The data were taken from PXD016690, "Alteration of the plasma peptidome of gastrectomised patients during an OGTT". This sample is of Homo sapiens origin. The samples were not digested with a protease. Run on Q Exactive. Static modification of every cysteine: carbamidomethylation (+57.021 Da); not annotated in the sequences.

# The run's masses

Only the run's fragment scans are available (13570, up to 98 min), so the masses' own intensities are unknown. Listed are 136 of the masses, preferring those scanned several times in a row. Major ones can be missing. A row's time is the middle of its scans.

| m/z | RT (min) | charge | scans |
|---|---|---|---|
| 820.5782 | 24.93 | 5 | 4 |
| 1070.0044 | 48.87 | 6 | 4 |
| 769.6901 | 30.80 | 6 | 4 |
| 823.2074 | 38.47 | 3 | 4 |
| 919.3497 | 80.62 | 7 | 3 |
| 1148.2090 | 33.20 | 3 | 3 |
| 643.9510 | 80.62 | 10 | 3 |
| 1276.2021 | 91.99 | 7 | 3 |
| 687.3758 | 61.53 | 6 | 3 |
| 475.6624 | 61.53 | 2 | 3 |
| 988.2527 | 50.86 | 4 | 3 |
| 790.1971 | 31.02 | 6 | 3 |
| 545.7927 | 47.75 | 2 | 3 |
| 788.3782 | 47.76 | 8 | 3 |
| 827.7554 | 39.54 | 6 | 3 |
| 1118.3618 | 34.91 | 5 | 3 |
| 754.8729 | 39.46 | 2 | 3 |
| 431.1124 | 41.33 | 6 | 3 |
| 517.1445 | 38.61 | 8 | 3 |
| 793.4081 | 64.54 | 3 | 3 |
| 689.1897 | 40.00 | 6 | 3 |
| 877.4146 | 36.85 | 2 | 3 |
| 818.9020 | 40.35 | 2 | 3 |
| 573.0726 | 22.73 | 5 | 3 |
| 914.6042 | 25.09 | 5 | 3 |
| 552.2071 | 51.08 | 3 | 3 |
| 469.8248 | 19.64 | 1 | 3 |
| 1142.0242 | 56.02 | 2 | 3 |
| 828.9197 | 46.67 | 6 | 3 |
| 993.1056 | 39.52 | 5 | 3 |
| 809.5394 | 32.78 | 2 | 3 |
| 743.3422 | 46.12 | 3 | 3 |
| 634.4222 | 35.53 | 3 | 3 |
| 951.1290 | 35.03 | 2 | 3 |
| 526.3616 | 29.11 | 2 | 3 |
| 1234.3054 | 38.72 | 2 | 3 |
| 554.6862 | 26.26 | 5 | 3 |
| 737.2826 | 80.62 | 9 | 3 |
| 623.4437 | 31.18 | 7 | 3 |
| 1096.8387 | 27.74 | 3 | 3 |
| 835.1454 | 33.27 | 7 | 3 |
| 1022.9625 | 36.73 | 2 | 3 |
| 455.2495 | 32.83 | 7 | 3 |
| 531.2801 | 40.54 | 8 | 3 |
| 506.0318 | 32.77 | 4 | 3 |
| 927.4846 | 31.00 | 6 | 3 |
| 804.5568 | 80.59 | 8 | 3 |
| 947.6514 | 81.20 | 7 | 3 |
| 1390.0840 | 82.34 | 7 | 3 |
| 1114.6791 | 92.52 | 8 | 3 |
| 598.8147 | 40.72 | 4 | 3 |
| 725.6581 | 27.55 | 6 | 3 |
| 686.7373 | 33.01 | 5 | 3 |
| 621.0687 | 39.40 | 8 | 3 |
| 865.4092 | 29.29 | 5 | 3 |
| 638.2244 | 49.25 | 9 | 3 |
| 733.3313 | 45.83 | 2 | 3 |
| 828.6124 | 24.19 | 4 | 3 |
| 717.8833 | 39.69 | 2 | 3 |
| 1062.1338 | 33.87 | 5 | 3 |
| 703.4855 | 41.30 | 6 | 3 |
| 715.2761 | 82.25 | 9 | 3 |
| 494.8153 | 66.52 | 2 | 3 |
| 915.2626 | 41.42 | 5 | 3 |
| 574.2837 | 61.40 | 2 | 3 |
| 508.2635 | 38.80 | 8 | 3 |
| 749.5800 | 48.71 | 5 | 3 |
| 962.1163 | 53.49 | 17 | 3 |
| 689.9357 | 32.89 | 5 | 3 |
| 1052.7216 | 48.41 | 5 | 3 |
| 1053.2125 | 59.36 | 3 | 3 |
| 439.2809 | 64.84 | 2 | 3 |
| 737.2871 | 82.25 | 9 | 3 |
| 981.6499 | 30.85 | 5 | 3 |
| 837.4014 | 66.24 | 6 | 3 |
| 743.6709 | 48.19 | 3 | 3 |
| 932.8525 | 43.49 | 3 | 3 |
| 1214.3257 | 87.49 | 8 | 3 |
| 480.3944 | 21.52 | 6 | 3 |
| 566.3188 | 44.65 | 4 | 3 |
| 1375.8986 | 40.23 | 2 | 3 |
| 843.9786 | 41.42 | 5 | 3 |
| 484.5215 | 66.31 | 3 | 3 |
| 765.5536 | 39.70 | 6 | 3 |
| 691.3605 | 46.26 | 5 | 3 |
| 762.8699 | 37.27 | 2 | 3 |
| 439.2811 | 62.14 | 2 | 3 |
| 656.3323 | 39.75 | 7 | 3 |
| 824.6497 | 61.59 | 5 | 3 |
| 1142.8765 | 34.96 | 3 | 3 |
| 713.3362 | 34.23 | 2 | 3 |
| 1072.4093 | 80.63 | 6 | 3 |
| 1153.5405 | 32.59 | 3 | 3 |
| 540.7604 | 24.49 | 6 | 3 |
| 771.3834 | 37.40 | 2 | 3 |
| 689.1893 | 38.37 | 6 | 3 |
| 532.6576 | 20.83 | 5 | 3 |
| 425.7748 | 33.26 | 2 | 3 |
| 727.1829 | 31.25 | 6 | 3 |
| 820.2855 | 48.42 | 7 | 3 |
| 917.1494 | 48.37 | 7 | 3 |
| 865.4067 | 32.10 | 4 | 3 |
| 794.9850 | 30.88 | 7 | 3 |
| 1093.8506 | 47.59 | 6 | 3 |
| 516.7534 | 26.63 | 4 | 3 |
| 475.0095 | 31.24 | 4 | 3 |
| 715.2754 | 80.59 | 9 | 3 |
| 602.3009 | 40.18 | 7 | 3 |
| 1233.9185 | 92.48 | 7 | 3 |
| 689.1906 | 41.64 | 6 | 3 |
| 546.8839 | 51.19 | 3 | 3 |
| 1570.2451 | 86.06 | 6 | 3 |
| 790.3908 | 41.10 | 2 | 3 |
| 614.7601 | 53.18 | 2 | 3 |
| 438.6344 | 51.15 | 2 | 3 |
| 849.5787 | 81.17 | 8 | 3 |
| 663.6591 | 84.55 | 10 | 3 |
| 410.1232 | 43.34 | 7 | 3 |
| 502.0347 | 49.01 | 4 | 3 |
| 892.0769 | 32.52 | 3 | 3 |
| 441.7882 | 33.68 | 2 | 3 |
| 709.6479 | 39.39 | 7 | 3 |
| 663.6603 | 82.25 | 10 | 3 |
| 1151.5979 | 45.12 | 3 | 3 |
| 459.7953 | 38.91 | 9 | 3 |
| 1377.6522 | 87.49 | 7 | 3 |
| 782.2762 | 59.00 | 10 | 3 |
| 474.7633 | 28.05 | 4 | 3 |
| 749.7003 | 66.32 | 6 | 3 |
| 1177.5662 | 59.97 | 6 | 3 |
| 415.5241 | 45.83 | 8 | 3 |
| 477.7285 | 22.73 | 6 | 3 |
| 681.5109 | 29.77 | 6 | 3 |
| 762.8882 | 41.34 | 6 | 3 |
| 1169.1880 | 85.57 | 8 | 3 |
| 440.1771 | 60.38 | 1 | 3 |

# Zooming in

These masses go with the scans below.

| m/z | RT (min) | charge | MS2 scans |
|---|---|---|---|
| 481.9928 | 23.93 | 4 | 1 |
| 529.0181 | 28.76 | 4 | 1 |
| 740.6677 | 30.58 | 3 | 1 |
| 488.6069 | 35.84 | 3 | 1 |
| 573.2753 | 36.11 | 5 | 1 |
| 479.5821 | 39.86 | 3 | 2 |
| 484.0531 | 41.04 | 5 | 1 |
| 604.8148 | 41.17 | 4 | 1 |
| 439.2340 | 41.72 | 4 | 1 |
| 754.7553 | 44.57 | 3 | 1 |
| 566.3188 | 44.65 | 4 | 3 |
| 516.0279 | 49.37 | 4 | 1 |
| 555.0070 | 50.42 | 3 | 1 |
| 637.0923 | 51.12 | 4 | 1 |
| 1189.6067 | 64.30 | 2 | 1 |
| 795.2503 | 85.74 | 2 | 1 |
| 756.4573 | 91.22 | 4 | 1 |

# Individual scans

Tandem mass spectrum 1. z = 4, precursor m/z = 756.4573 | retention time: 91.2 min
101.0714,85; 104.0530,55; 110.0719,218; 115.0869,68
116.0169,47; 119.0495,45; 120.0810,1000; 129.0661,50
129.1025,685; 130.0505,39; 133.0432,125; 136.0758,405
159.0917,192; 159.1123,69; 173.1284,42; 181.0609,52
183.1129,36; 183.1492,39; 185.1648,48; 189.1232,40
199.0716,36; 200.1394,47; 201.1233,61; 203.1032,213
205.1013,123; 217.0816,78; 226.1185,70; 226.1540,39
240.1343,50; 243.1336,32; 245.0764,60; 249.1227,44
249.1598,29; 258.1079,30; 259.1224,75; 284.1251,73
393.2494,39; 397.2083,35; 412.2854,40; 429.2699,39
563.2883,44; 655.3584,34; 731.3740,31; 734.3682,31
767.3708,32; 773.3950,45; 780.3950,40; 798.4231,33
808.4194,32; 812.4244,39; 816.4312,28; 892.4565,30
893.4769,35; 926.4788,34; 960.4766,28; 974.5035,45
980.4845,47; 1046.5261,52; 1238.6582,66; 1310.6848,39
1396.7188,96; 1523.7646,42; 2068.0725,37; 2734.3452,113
Top hit: no confident match

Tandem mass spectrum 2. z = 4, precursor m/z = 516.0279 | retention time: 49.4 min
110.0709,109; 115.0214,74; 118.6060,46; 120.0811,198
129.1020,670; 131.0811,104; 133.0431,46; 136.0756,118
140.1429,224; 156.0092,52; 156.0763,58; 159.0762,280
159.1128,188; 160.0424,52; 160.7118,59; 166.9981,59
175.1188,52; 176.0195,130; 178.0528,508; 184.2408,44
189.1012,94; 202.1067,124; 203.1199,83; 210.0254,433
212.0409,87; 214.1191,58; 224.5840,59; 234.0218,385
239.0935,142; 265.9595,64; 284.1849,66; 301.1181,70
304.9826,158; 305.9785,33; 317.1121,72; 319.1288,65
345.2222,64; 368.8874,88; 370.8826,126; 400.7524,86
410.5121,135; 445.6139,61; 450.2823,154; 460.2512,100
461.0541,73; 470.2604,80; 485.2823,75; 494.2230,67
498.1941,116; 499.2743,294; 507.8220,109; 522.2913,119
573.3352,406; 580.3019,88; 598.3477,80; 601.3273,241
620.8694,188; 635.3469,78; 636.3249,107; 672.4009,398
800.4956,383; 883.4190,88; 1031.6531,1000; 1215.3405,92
Top hit: TGTGESKCPLMVKVLDAVR [99%]
Ions assigned: y1 (175.1188), y3 (345.2222), y4 (460.2512), y5 (573.3352), y6 (672.4009), y7 (800.4956), y7++ (400.7524), y8++ (450.2823), y11++ (620.8694), y16+++ (601.3273), b2 (159.0762), a2 (131.0811), imm(C(cam)) (133.0431)

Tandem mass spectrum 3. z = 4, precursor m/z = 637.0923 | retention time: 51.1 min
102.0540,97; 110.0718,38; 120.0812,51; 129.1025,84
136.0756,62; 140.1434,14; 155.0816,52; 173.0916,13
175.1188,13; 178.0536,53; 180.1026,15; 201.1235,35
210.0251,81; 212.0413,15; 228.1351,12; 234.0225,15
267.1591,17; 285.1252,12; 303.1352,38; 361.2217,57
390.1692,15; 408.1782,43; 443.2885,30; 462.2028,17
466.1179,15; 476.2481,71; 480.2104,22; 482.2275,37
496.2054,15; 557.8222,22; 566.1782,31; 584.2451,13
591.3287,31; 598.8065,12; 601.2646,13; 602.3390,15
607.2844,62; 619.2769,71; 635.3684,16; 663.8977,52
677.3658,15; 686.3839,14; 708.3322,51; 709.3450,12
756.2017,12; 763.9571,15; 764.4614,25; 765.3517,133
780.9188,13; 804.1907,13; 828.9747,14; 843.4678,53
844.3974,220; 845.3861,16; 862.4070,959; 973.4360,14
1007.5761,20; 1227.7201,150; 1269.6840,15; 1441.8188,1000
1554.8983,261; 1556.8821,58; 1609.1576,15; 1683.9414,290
Top hit: ATGGKYVPRAILVDLEPGTMDSVR [99%]
Ions assigned: y1 (175.1188), y3 (361.2217), y4 (476.2481), y5 (607.2844), y6 (708.3322), y7 (765.3517), y8 (862.4070), b2 (173.0916), b7 (677.3658), b11++ (557.8222), b12 (1227.7201), b13++ (663.8977), b14 (1441.8188), b15 (1554.8983), b16 (1683.9414), y8-H2O (844.3974), y8-NH3 (845.3861), y9-H2O (973.4360), b2-H2O (155.0816), imm(E) (102.0540), imm(Y) (136.0756)

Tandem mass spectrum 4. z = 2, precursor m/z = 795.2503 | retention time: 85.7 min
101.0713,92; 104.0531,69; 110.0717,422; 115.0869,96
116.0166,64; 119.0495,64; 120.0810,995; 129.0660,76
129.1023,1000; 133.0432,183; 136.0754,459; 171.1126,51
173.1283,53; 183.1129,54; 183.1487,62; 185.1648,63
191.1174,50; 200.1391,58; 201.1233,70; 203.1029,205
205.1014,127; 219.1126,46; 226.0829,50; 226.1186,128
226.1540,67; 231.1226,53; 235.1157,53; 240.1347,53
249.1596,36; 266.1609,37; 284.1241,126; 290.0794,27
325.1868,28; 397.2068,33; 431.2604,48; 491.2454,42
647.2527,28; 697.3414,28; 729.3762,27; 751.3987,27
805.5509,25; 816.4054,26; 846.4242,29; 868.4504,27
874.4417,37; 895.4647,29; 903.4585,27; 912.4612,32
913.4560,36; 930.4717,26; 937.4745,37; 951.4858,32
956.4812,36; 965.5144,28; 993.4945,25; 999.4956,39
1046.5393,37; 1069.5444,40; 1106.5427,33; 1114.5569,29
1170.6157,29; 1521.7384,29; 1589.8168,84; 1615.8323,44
Top hit: unidentified

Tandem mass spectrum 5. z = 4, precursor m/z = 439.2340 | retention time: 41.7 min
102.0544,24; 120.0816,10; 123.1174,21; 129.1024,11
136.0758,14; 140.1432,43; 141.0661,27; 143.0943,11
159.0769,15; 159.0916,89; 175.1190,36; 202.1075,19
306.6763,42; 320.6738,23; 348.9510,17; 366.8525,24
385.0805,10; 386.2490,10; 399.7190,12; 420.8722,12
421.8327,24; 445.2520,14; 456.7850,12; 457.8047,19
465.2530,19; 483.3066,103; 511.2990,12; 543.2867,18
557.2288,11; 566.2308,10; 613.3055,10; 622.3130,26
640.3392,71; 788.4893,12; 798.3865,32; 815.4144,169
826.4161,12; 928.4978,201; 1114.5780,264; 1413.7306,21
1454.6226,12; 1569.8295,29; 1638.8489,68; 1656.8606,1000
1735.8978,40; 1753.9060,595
Top hit: PSRGLEWLGRTYYR [99%]
Ions assigned: y1 (175.1190), y6 (815.4144), y7 (928.4978), y8 (1114.5780), y9++ (622.3130), y11 (1413.7306), y12 (1569.8295), y13 (1656.8606), b5 (511.2990), b6 (640.3392), b6++ (320.6738), b7 (826.4161), y6-NH3 (798.3865), y9-H2O++ (613.3055), y13-H2O (1638.8489), a5 (483.3066), precursor (1753.9060), imm(E) (102.0544), imm(Y) (136.0758), imm(W) (159.0916)

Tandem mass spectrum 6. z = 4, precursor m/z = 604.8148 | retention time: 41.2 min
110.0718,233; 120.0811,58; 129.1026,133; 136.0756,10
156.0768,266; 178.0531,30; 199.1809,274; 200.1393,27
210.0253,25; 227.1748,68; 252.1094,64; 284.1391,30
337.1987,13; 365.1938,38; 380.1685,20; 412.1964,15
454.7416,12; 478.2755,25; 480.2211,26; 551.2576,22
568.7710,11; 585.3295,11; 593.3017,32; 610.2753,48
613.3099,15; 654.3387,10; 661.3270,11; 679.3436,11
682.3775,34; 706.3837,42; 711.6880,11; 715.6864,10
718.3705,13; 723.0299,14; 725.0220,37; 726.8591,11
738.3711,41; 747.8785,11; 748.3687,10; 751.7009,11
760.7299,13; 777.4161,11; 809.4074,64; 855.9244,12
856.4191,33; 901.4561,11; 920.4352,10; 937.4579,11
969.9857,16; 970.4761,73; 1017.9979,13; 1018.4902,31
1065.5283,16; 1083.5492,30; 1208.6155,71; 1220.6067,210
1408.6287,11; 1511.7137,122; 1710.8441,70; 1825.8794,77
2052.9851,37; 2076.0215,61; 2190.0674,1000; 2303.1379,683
Top hit: ILGGHLDAKGSFPWQAKMVSHH [99%]
Ions assigned: y1 (156.0768), y3 (380.1685), y5 (610.2753), y6 (738.3711), y7 (809.4074), y8 (937.4579), y10 (1220.6067), y13 (1511.7137), y15 (1710.8441), y15++ (855.9244), y16 (1825.8794), y17++ (969.9857), y18 (2076.0215), y19+++ (711.6880), y20 (2190.0674), y21 (2303.1379), b2 (227.1748), b5 (478.2755), b7 (706.3837), b8 (777.4161), y8-NH3 (920.4352), a2 (199.1809), precursor++ (1208.6155), int AK (200.1393), int GGH (252.1094), int PW (284.1391), int LGGH (365.1938), int PWQ (412.1964), imm(H) (110.0718), imm(F) (120.0811)

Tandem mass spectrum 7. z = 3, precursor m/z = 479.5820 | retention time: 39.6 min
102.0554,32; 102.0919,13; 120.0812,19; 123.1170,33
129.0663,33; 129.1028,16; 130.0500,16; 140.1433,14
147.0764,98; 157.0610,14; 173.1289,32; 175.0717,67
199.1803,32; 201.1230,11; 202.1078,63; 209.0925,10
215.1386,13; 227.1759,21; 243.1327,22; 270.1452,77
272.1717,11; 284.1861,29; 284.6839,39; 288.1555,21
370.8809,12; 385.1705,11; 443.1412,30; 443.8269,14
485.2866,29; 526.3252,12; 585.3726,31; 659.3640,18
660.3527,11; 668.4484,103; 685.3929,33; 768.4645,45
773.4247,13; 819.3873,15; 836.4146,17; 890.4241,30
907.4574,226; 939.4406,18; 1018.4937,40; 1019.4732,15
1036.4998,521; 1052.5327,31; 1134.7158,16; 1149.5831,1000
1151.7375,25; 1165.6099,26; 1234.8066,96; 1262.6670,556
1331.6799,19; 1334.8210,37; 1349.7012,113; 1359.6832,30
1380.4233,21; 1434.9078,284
Top hit: SSLLEACTFRRP [99%]
Ions assigned: y2 (272.1717), y6 (836.4146), y7 (907.4574), y8 (1036.4998), y9 (1149.5831), y10 (1262.6670), y11 (1349.7012), b2 (175.0717), b3 (288.1555), y5-NH3 (659.3640), y6-NH3 (819.3873), y7-NH3 (890.4241), y8-H2O (1018.4937), y8-NH3 (1019.4732), y11-H2O (1331.6799), b2-H2O (157.0610), b3-H2O (270.1452), a2 (147.0764), int SL-CO (173.1289), int LL-CO (199.1803), int SL (201.1230), int LE-CO (215.1386), int LL (227.1759), int LE (243.1327), imm(E) (102.0554), imm(F) (120.0812)

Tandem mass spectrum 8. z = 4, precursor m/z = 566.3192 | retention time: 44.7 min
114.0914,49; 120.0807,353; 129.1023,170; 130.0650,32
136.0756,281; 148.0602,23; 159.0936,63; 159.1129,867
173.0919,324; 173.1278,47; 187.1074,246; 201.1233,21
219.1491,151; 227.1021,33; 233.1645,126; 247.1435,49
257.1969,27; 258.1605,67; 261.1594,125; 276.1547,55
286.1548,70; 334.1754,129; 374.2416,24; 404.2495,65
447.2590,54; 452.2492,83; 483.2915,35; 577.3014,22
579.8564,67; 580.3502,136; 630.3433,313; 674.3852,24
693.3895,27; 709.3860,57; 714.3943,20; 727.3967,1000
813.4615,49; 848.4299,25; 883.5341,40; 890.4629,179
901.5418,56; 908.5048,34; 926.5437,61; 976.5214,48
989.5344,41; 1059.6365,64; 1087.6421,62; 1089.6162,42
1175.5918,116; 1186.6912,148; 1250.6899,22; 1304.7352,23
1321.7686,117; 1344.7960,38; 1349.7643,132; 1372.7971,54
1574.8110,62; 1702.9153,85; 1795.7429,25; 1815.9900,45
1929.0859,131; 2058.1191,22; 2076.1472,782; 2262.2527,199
Top hit: SVFLIKGDKVWVYPPEKKE [99%]
Ions assigned: y1 (148.0602), y2 (276.1547), y3 (404.2495), y5 (630.3433), y6 (727.3967), y7 (890.4629), y8 (989.5344), y13 (1574.8110), y14 (1702.9153), y15 (1815.9900), y15++ (908.5048), y16 (1929.0859), y17 (2076.1472), b2 (187.1074), b3 (334.1754), b4 (447.2590), b10 (1087.6421), b12 (1372.7971), y6-H2O (709.3860), y17-H2O (2058.1191), a2 (159.1129), a12 (1344.7960), precursor (2262.2527), int VF-CO (219.1491), int PE (227.1021), int FL-CO (233.1645), int VF (247.1435), int KK (257.1969), int VW-CO (258.1605), int FL (261.1594), int VW (286.1548), int FLI (374.2416), int PPEK (452.2492), int PEKK (483.2915), imm(F) (120.0807), imm(Y) (136.0756), imm(W) (159.0936)

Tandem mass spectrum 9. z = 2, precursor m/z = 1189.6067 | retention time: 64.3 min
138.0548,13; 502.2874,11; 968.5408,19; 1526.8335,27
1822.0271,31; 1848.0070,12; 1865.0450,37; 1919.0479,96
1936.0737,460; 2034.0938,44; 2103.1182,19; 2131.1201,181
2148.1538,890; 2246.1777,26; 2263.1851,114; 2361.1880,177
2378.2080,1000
Top hit: DDPDAPLQPVTPLQLFEGRRN [90%]
Ions assigned: y4 (502.2874), y13 (1526.8335), y16 (1865.0450), y17 (1936.0737), y17++ (968.5408), y19 (2148.1538), y20 (2263.1851), b20 (2246.1777), y16-NH3 (1848.0070), y17-NH3 (1919.0479), y18-NH3 (2034.0938), y19-NH3 (2131.1201), precursor (2378.2080)

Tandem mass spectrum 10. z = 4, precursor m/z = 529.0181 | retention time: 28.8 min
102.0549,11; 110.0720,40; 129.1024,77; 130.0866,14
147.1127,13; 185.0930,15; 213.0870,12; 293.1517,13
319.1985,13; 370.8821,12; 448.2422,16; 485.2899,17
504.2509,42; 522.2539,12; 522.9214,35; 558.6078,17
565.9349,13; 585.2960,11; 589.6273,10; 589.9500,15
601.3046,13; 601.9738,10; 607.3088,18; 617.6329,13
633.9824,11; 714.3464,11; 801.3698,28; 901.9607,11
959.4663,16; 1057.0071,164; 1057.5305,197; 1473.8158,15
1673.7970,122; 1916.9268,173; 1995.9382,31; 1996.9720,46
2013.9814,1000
Top hit: VPDKTVRWCAVSEHEATK [99%]
Ions assigned: y1 (147.1127), y3 (319.1985), y4 (448.2422), y5 (585.2960), y5++ (293.1517), y6 (714.3464), y7 (801.3698), y14 (1673.7970), y14+++ (558.6078), y15+++ (601.3046), y16 (1916.9268), y17 (2013.9814), y17++++ (504.2509), b10++ (607.3088), y1-H2O (129.1024), y1-NH3 (130.0866), y17-H2O (1995.9382), y17-NH3 (1996.9720), int PD-CO (185.0930), int PD (213.0870), imm(E) (102.0549), imm(H) (110.0720)

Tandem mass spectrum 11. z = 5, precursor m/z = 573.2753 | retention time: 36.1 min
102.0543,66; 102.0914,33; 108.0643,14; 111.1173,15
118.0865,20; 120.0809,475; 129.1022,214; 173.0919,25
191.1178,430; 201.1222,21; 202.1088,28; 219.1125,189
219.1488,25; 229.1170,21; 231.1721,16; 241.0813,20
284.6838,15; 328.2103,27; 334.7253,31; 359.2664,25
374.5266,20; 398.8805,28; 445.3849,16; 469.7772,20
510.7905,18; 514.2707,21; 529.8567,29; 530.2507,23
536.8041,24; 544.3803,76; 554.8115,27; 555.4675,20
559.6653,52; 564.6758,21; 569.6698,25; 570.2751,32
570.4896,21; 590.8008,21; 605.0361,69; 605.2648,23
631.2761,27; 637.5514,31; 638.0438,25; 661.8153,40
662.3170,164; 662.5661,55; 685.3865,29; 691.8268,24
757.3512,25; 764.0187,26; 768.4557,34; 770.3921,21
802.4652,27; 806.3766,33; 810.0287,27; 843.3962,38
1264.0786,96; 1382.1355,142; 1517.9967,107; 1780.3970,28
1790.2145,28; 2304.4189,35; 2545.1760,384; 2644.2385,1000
Top hit: AFVEKCCKADDKETCFAEEGKKLV [90%]
Ions assigned: y1 (118.0865), y2 (231.1721), y3 (359.2664), y5 (544.3803), y7 (802.4652), y9++ (510.7905), y10++ (590.8008), y21 (2545.1760), y22 (2644.2385), b2 (219.1125), b10++ (605.2648), y6-H2O++ (328.2103), y21-H2O++ (1264.0786), a2 (191.1178), precursor-H2O^5 (569.6698), int VE-CO (201.1222), int VE (229.1170), imm(E) (102.0543), imm(F) (120.0809)

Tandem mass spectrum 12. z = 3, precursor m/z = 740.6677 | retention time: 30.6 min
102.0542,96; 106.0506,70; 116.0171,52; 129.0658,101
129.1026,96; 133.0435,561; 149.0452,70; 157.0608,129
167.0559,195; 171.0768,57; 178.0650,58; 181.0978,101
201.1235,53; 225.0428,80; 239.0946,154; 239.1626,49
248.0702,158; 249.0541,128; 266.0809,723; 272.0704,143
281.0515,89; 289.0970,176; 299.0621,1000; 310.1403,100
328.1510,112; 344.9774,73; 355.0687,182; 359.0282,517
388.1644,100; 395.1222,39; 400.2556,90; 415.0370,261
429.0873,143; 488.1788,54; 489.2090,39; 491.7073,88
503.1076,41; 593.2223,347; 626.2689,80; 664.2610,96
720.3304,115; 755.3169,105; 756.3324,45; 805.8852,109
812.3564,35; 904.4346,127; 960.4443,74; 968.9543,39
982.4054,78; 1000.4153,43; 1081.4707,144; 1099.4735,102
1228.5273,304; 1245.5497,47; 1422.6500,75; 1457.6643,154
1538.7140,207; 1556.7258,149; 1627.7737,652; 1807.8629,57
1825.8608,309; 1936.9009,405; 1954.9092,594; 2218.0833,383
Top hit: CQVTHEGSTVEKTVAPTECS [99%]
Ions assigned: y1 (106.0506), y2 (266.0809), y3 (395.1222), y5 (593.2223), y6 (664.2610), b2 (289.0970), b3 (388.1644), b4 (489.2090), b5 (626.2689), b6 (755.3169), b9 (1000.4153), b10 (1099.4735), b11 (1228.5273), b13 (1457.6643), b14 (1556.7258), b15 (1627.7737), b17 (1825.8608), b18 (1954.9092), y2-H2O (248.0702), b2-NH3 (272.0704), b9-H2O (982.4054), b9-H2O++ (491.7073), b10-H2O (1081.4707), b13-H2O++ (720.3304), b14-H2O (1538.7140), b15-NH3++ (805.8852), b17-H2O (1807.8629), b17-H2O++ (904.4346), b18-H2O (1936.9009), b18-H2O++ (968.9543), a1 (133.0435), int VT (201.1235), int PTE-H2O (310.1403), int PTE (328.1510), int KTVA (400.2556), int PTEC (488.1788), imm(E) (102.0542)

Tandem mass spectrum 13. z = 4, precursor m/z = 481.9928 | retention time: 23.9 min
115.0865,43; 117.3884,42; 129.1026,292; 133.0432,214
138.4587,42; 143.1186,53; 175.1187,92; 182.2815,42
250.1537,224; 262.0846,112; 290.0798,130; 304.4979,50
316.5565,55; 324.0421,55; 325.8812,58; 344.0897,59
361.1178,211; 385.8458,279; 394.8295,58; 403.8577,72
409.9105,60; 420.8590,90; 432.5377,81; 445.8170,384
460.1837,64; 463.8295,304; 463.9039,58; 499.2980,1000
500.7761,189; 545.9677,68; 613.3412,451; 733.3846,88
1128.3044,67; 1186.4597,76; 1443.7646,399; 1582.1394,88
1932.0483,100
Top hit: CEAVCGKPKNPANPVQR [90%]
Ions assigned: y1 (175.1187), y4 (499.2980), y4++ (250.1537), y5 (613.3412), y13++ (733.3846), y15+++ (545.9677), b2 (290.0798), b3 (361.1178), b4 (460.1837), a1 (133.0432), a2 (262.0846)

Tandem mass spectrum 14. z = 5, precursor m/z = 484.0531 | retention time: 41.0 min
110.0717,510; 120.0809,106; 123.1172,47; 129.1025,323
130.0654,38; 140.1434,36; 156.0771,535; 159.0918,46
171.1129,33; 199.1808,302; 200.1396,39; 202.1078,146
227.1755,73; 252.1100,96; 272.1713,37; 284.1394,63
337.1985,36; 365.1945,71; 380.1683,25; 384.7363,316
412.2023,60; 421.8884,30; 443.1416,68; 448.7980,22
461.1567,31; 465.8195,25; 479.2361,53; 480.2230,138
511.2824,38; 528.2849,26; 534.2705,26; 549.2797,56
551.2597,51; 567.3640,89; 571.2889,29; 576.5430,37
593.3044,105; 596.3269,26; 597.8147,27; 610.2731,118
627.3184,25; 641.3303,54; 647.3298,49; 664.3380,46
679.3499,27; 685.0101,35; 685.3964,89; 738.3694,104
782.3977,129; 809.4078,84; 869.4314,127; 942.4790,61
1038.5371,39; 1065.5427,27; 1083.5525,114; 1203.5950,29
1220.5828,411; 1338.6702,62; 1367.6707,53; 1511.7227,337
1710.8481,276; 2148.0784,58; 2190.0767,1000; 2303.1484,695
Same neutral mass as scan 6, at another charge and at about the same time. Shared peaks include scan 6's y3, y5, y6, y7, y13, y15, y20 and y21.
Top hit: ILGGHLDAKGSFPWQAKMVSHH [98%]
Ions assigned: y1 (156.0771), y3 (380.1683), y4 (479.2361), y5 (610.2731), y6 (738.3694), y7 (809.4078), y11 (1367.6707), y13 (1511.7227), y15 (1710.8481), y20 (2190.0767), y21 (2303.1484), b2 (227.1755), a2 (199.1808), int LG (171.1129), int AK (200.1396), int GGH (252.1100), int PW (284.1394), int LGGH (365.1945), imm(H) (110.0717), imm(F) (120.0809), imm(W) (159.0918)

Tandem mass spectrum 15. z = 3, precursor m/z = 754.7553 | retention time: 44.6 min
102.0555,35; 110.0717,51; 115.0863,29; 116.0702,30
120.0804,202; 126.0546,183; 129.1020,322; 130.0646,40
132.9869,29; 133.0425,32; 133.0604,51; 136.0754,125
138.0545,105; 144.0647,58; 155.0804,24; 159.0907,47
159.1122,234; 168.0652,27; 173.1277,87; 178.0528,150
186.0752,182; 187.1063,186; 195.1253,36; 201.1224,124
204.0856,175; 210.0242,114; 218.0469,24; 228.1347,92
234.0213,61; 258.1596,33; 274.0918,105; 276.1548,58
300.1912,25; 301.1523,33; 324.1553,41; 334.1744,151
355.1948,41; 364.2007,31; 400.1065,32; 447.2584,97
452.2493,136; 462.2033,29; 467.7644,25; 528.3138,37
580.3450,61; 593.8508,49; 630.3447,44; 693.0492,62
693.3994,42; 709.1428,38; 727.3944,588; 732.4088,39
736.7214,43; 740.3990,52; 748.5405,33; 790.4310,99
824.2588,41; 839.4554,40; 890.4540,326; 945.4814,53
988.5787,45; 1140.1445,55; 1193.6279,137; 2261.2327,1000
Same neutral mass as scan 8, at another charge and at about the same time. Recurring here: that scan's b2, b3, b4, y2, y5, y6 and y7.
Top hit: SVFLIKGDKVWVYPPEKKE [90%]
Ions assigned: y2 (276.1548), y5 (630.3447), y6 (727.3944), y6++ (364.2007), y7 (890.4540), b2 (187.1063), b3 (334.1744), b4 (447.2584), b9 (988.5787), y6-H2O++ (355.1948), a2 (159.1122), int PPE (324.1553), int PPEK (452.2493), int PPEKK (580.3450), imm(E) (102.0555), imm(F) (120.0804), imm(Y) (136.0754), imm(W) (159.0907)

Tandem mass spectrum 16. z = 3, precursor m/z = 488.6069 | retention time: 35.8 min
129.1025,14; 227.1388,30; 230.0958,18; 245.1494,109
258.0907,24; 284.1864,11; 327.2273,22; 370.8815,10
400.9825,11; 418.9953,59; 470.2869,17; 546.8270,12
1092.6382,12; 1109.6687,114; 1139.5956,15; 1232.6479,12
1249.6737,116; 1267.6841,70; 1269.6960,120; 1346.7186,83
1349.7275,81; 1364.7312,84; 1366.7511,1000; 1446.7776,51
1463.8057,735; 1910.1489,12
Top hit: PPCPGRIRHFKV [90%]
Ions assigned: y9 (1109.6687), y10 (1269.6960), y11 (1366.7511), b11 (1346.7186), y9-NH3 (1092.6382), y9-NH3++ (546.8270), y11-NH3 (1349.7275), precursor (1463.8057), int PC-CO (230.0958), int PC (258.0907)

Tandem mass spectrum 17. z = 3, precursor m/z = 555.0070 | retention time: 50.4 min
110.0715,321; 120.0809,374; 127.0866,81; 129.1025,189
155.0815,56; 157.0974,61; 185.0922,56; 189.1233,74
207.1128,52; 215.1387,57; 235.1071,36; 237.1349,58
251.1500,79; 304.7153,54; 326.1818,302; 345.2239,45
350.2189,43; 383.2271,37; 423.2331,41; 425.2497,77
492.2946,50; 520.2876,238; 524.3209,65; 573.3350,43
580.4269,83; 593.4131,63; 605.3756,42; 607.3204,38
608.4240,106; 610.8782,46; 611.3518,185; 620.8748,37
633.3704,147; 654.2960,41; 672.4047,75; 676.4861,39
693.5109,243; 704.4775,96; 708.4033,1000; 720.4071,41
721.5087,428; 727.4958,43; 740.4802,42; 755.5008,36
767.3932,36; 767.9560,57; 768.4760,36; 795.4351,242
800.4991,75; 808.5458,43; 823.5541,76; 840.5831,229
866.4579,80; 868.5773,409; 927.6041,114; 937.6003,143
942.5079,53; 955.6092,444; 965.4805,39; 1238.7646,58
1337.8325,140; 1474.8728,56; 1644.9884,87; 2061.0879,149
Top hit: KPRLLLFSPSVVHLG [99%]
Ions assigned: y2 (189.1233), y3 (326.1818), y4 (425.2497), y5 (524.3209), y6 (611.3518), y7 (708.4033), y8 (795.4351), y9 (942.5079), y14++ (767.9560), b5 (608.4240), b5++ (304.7153), b6 (721.5087), b7 (868.5773), b8 (955.6092), b11 (1238.7646), b12 (1337.8325), b6-NH3 (704.4775), b8-H2O (937.6003), b11-H2O++ (610.8782), a5 (580.4269), a6 (693.5109), a7 (840.5831), int SP-CO (157.0974), int SP (185.0922), int FS-CO (207.1128), int FS (235.1071), int VH (237.1349), int HL (251.1500), int VHL (350.2189), int PSVV (383.2271), int SVVH (423.2331), int PSVVH (520.2876), int PRLLL (593.4131), int PSVVHL (633.3704), int PRLLLF (740.4802), imm(H) (110.0715), imm(F) (120.0809)

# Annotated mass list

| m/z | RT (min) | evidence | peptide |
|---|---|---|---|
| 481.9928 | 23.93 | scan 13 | CEAVCGKPKNPANPVQR |
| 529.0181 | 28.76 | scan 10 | VPDKTVRWCAVSEHEATK |
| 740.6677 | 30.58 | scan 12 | CQVTHEGSTVEKTVAPTECS |
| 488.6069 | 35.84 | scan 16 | PPCPGRIRHFKV |
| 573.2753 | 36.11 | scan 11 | AFVEKCCKADDKETCFAEEGKKLV |
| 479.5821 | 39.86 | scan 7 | SSLLEACTFRRP |
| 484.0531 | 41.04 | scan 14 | ILGGHLDAKGSFPWQAKMVSHH |
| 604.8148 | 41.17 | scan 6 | ILGGHLDAKGSFPWQAKMVSHH |
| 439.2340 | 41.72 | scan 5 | PSRGLEWLGRTYYR |
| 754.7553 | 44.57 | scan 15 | SVFLIKGDKVWVYPPEKKE |
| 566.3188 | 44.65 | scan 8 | SVFLIKGDKVWVYPPEKKE |
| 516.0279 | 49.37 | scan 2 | TGTGESKCPLMVKVLDAVR |
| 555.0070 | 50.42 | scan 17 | KPRLLLFSPSVVHLG |
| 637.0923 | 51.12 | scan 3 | ATGGKYVPRAILVDLEPGTMDSVR |
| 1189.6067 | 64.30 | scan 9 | DDPDAPLQPVTPLQLFEGRRN |
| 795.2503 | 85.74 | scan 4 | unlabelled |
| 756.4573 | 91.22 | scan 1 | unlabelled |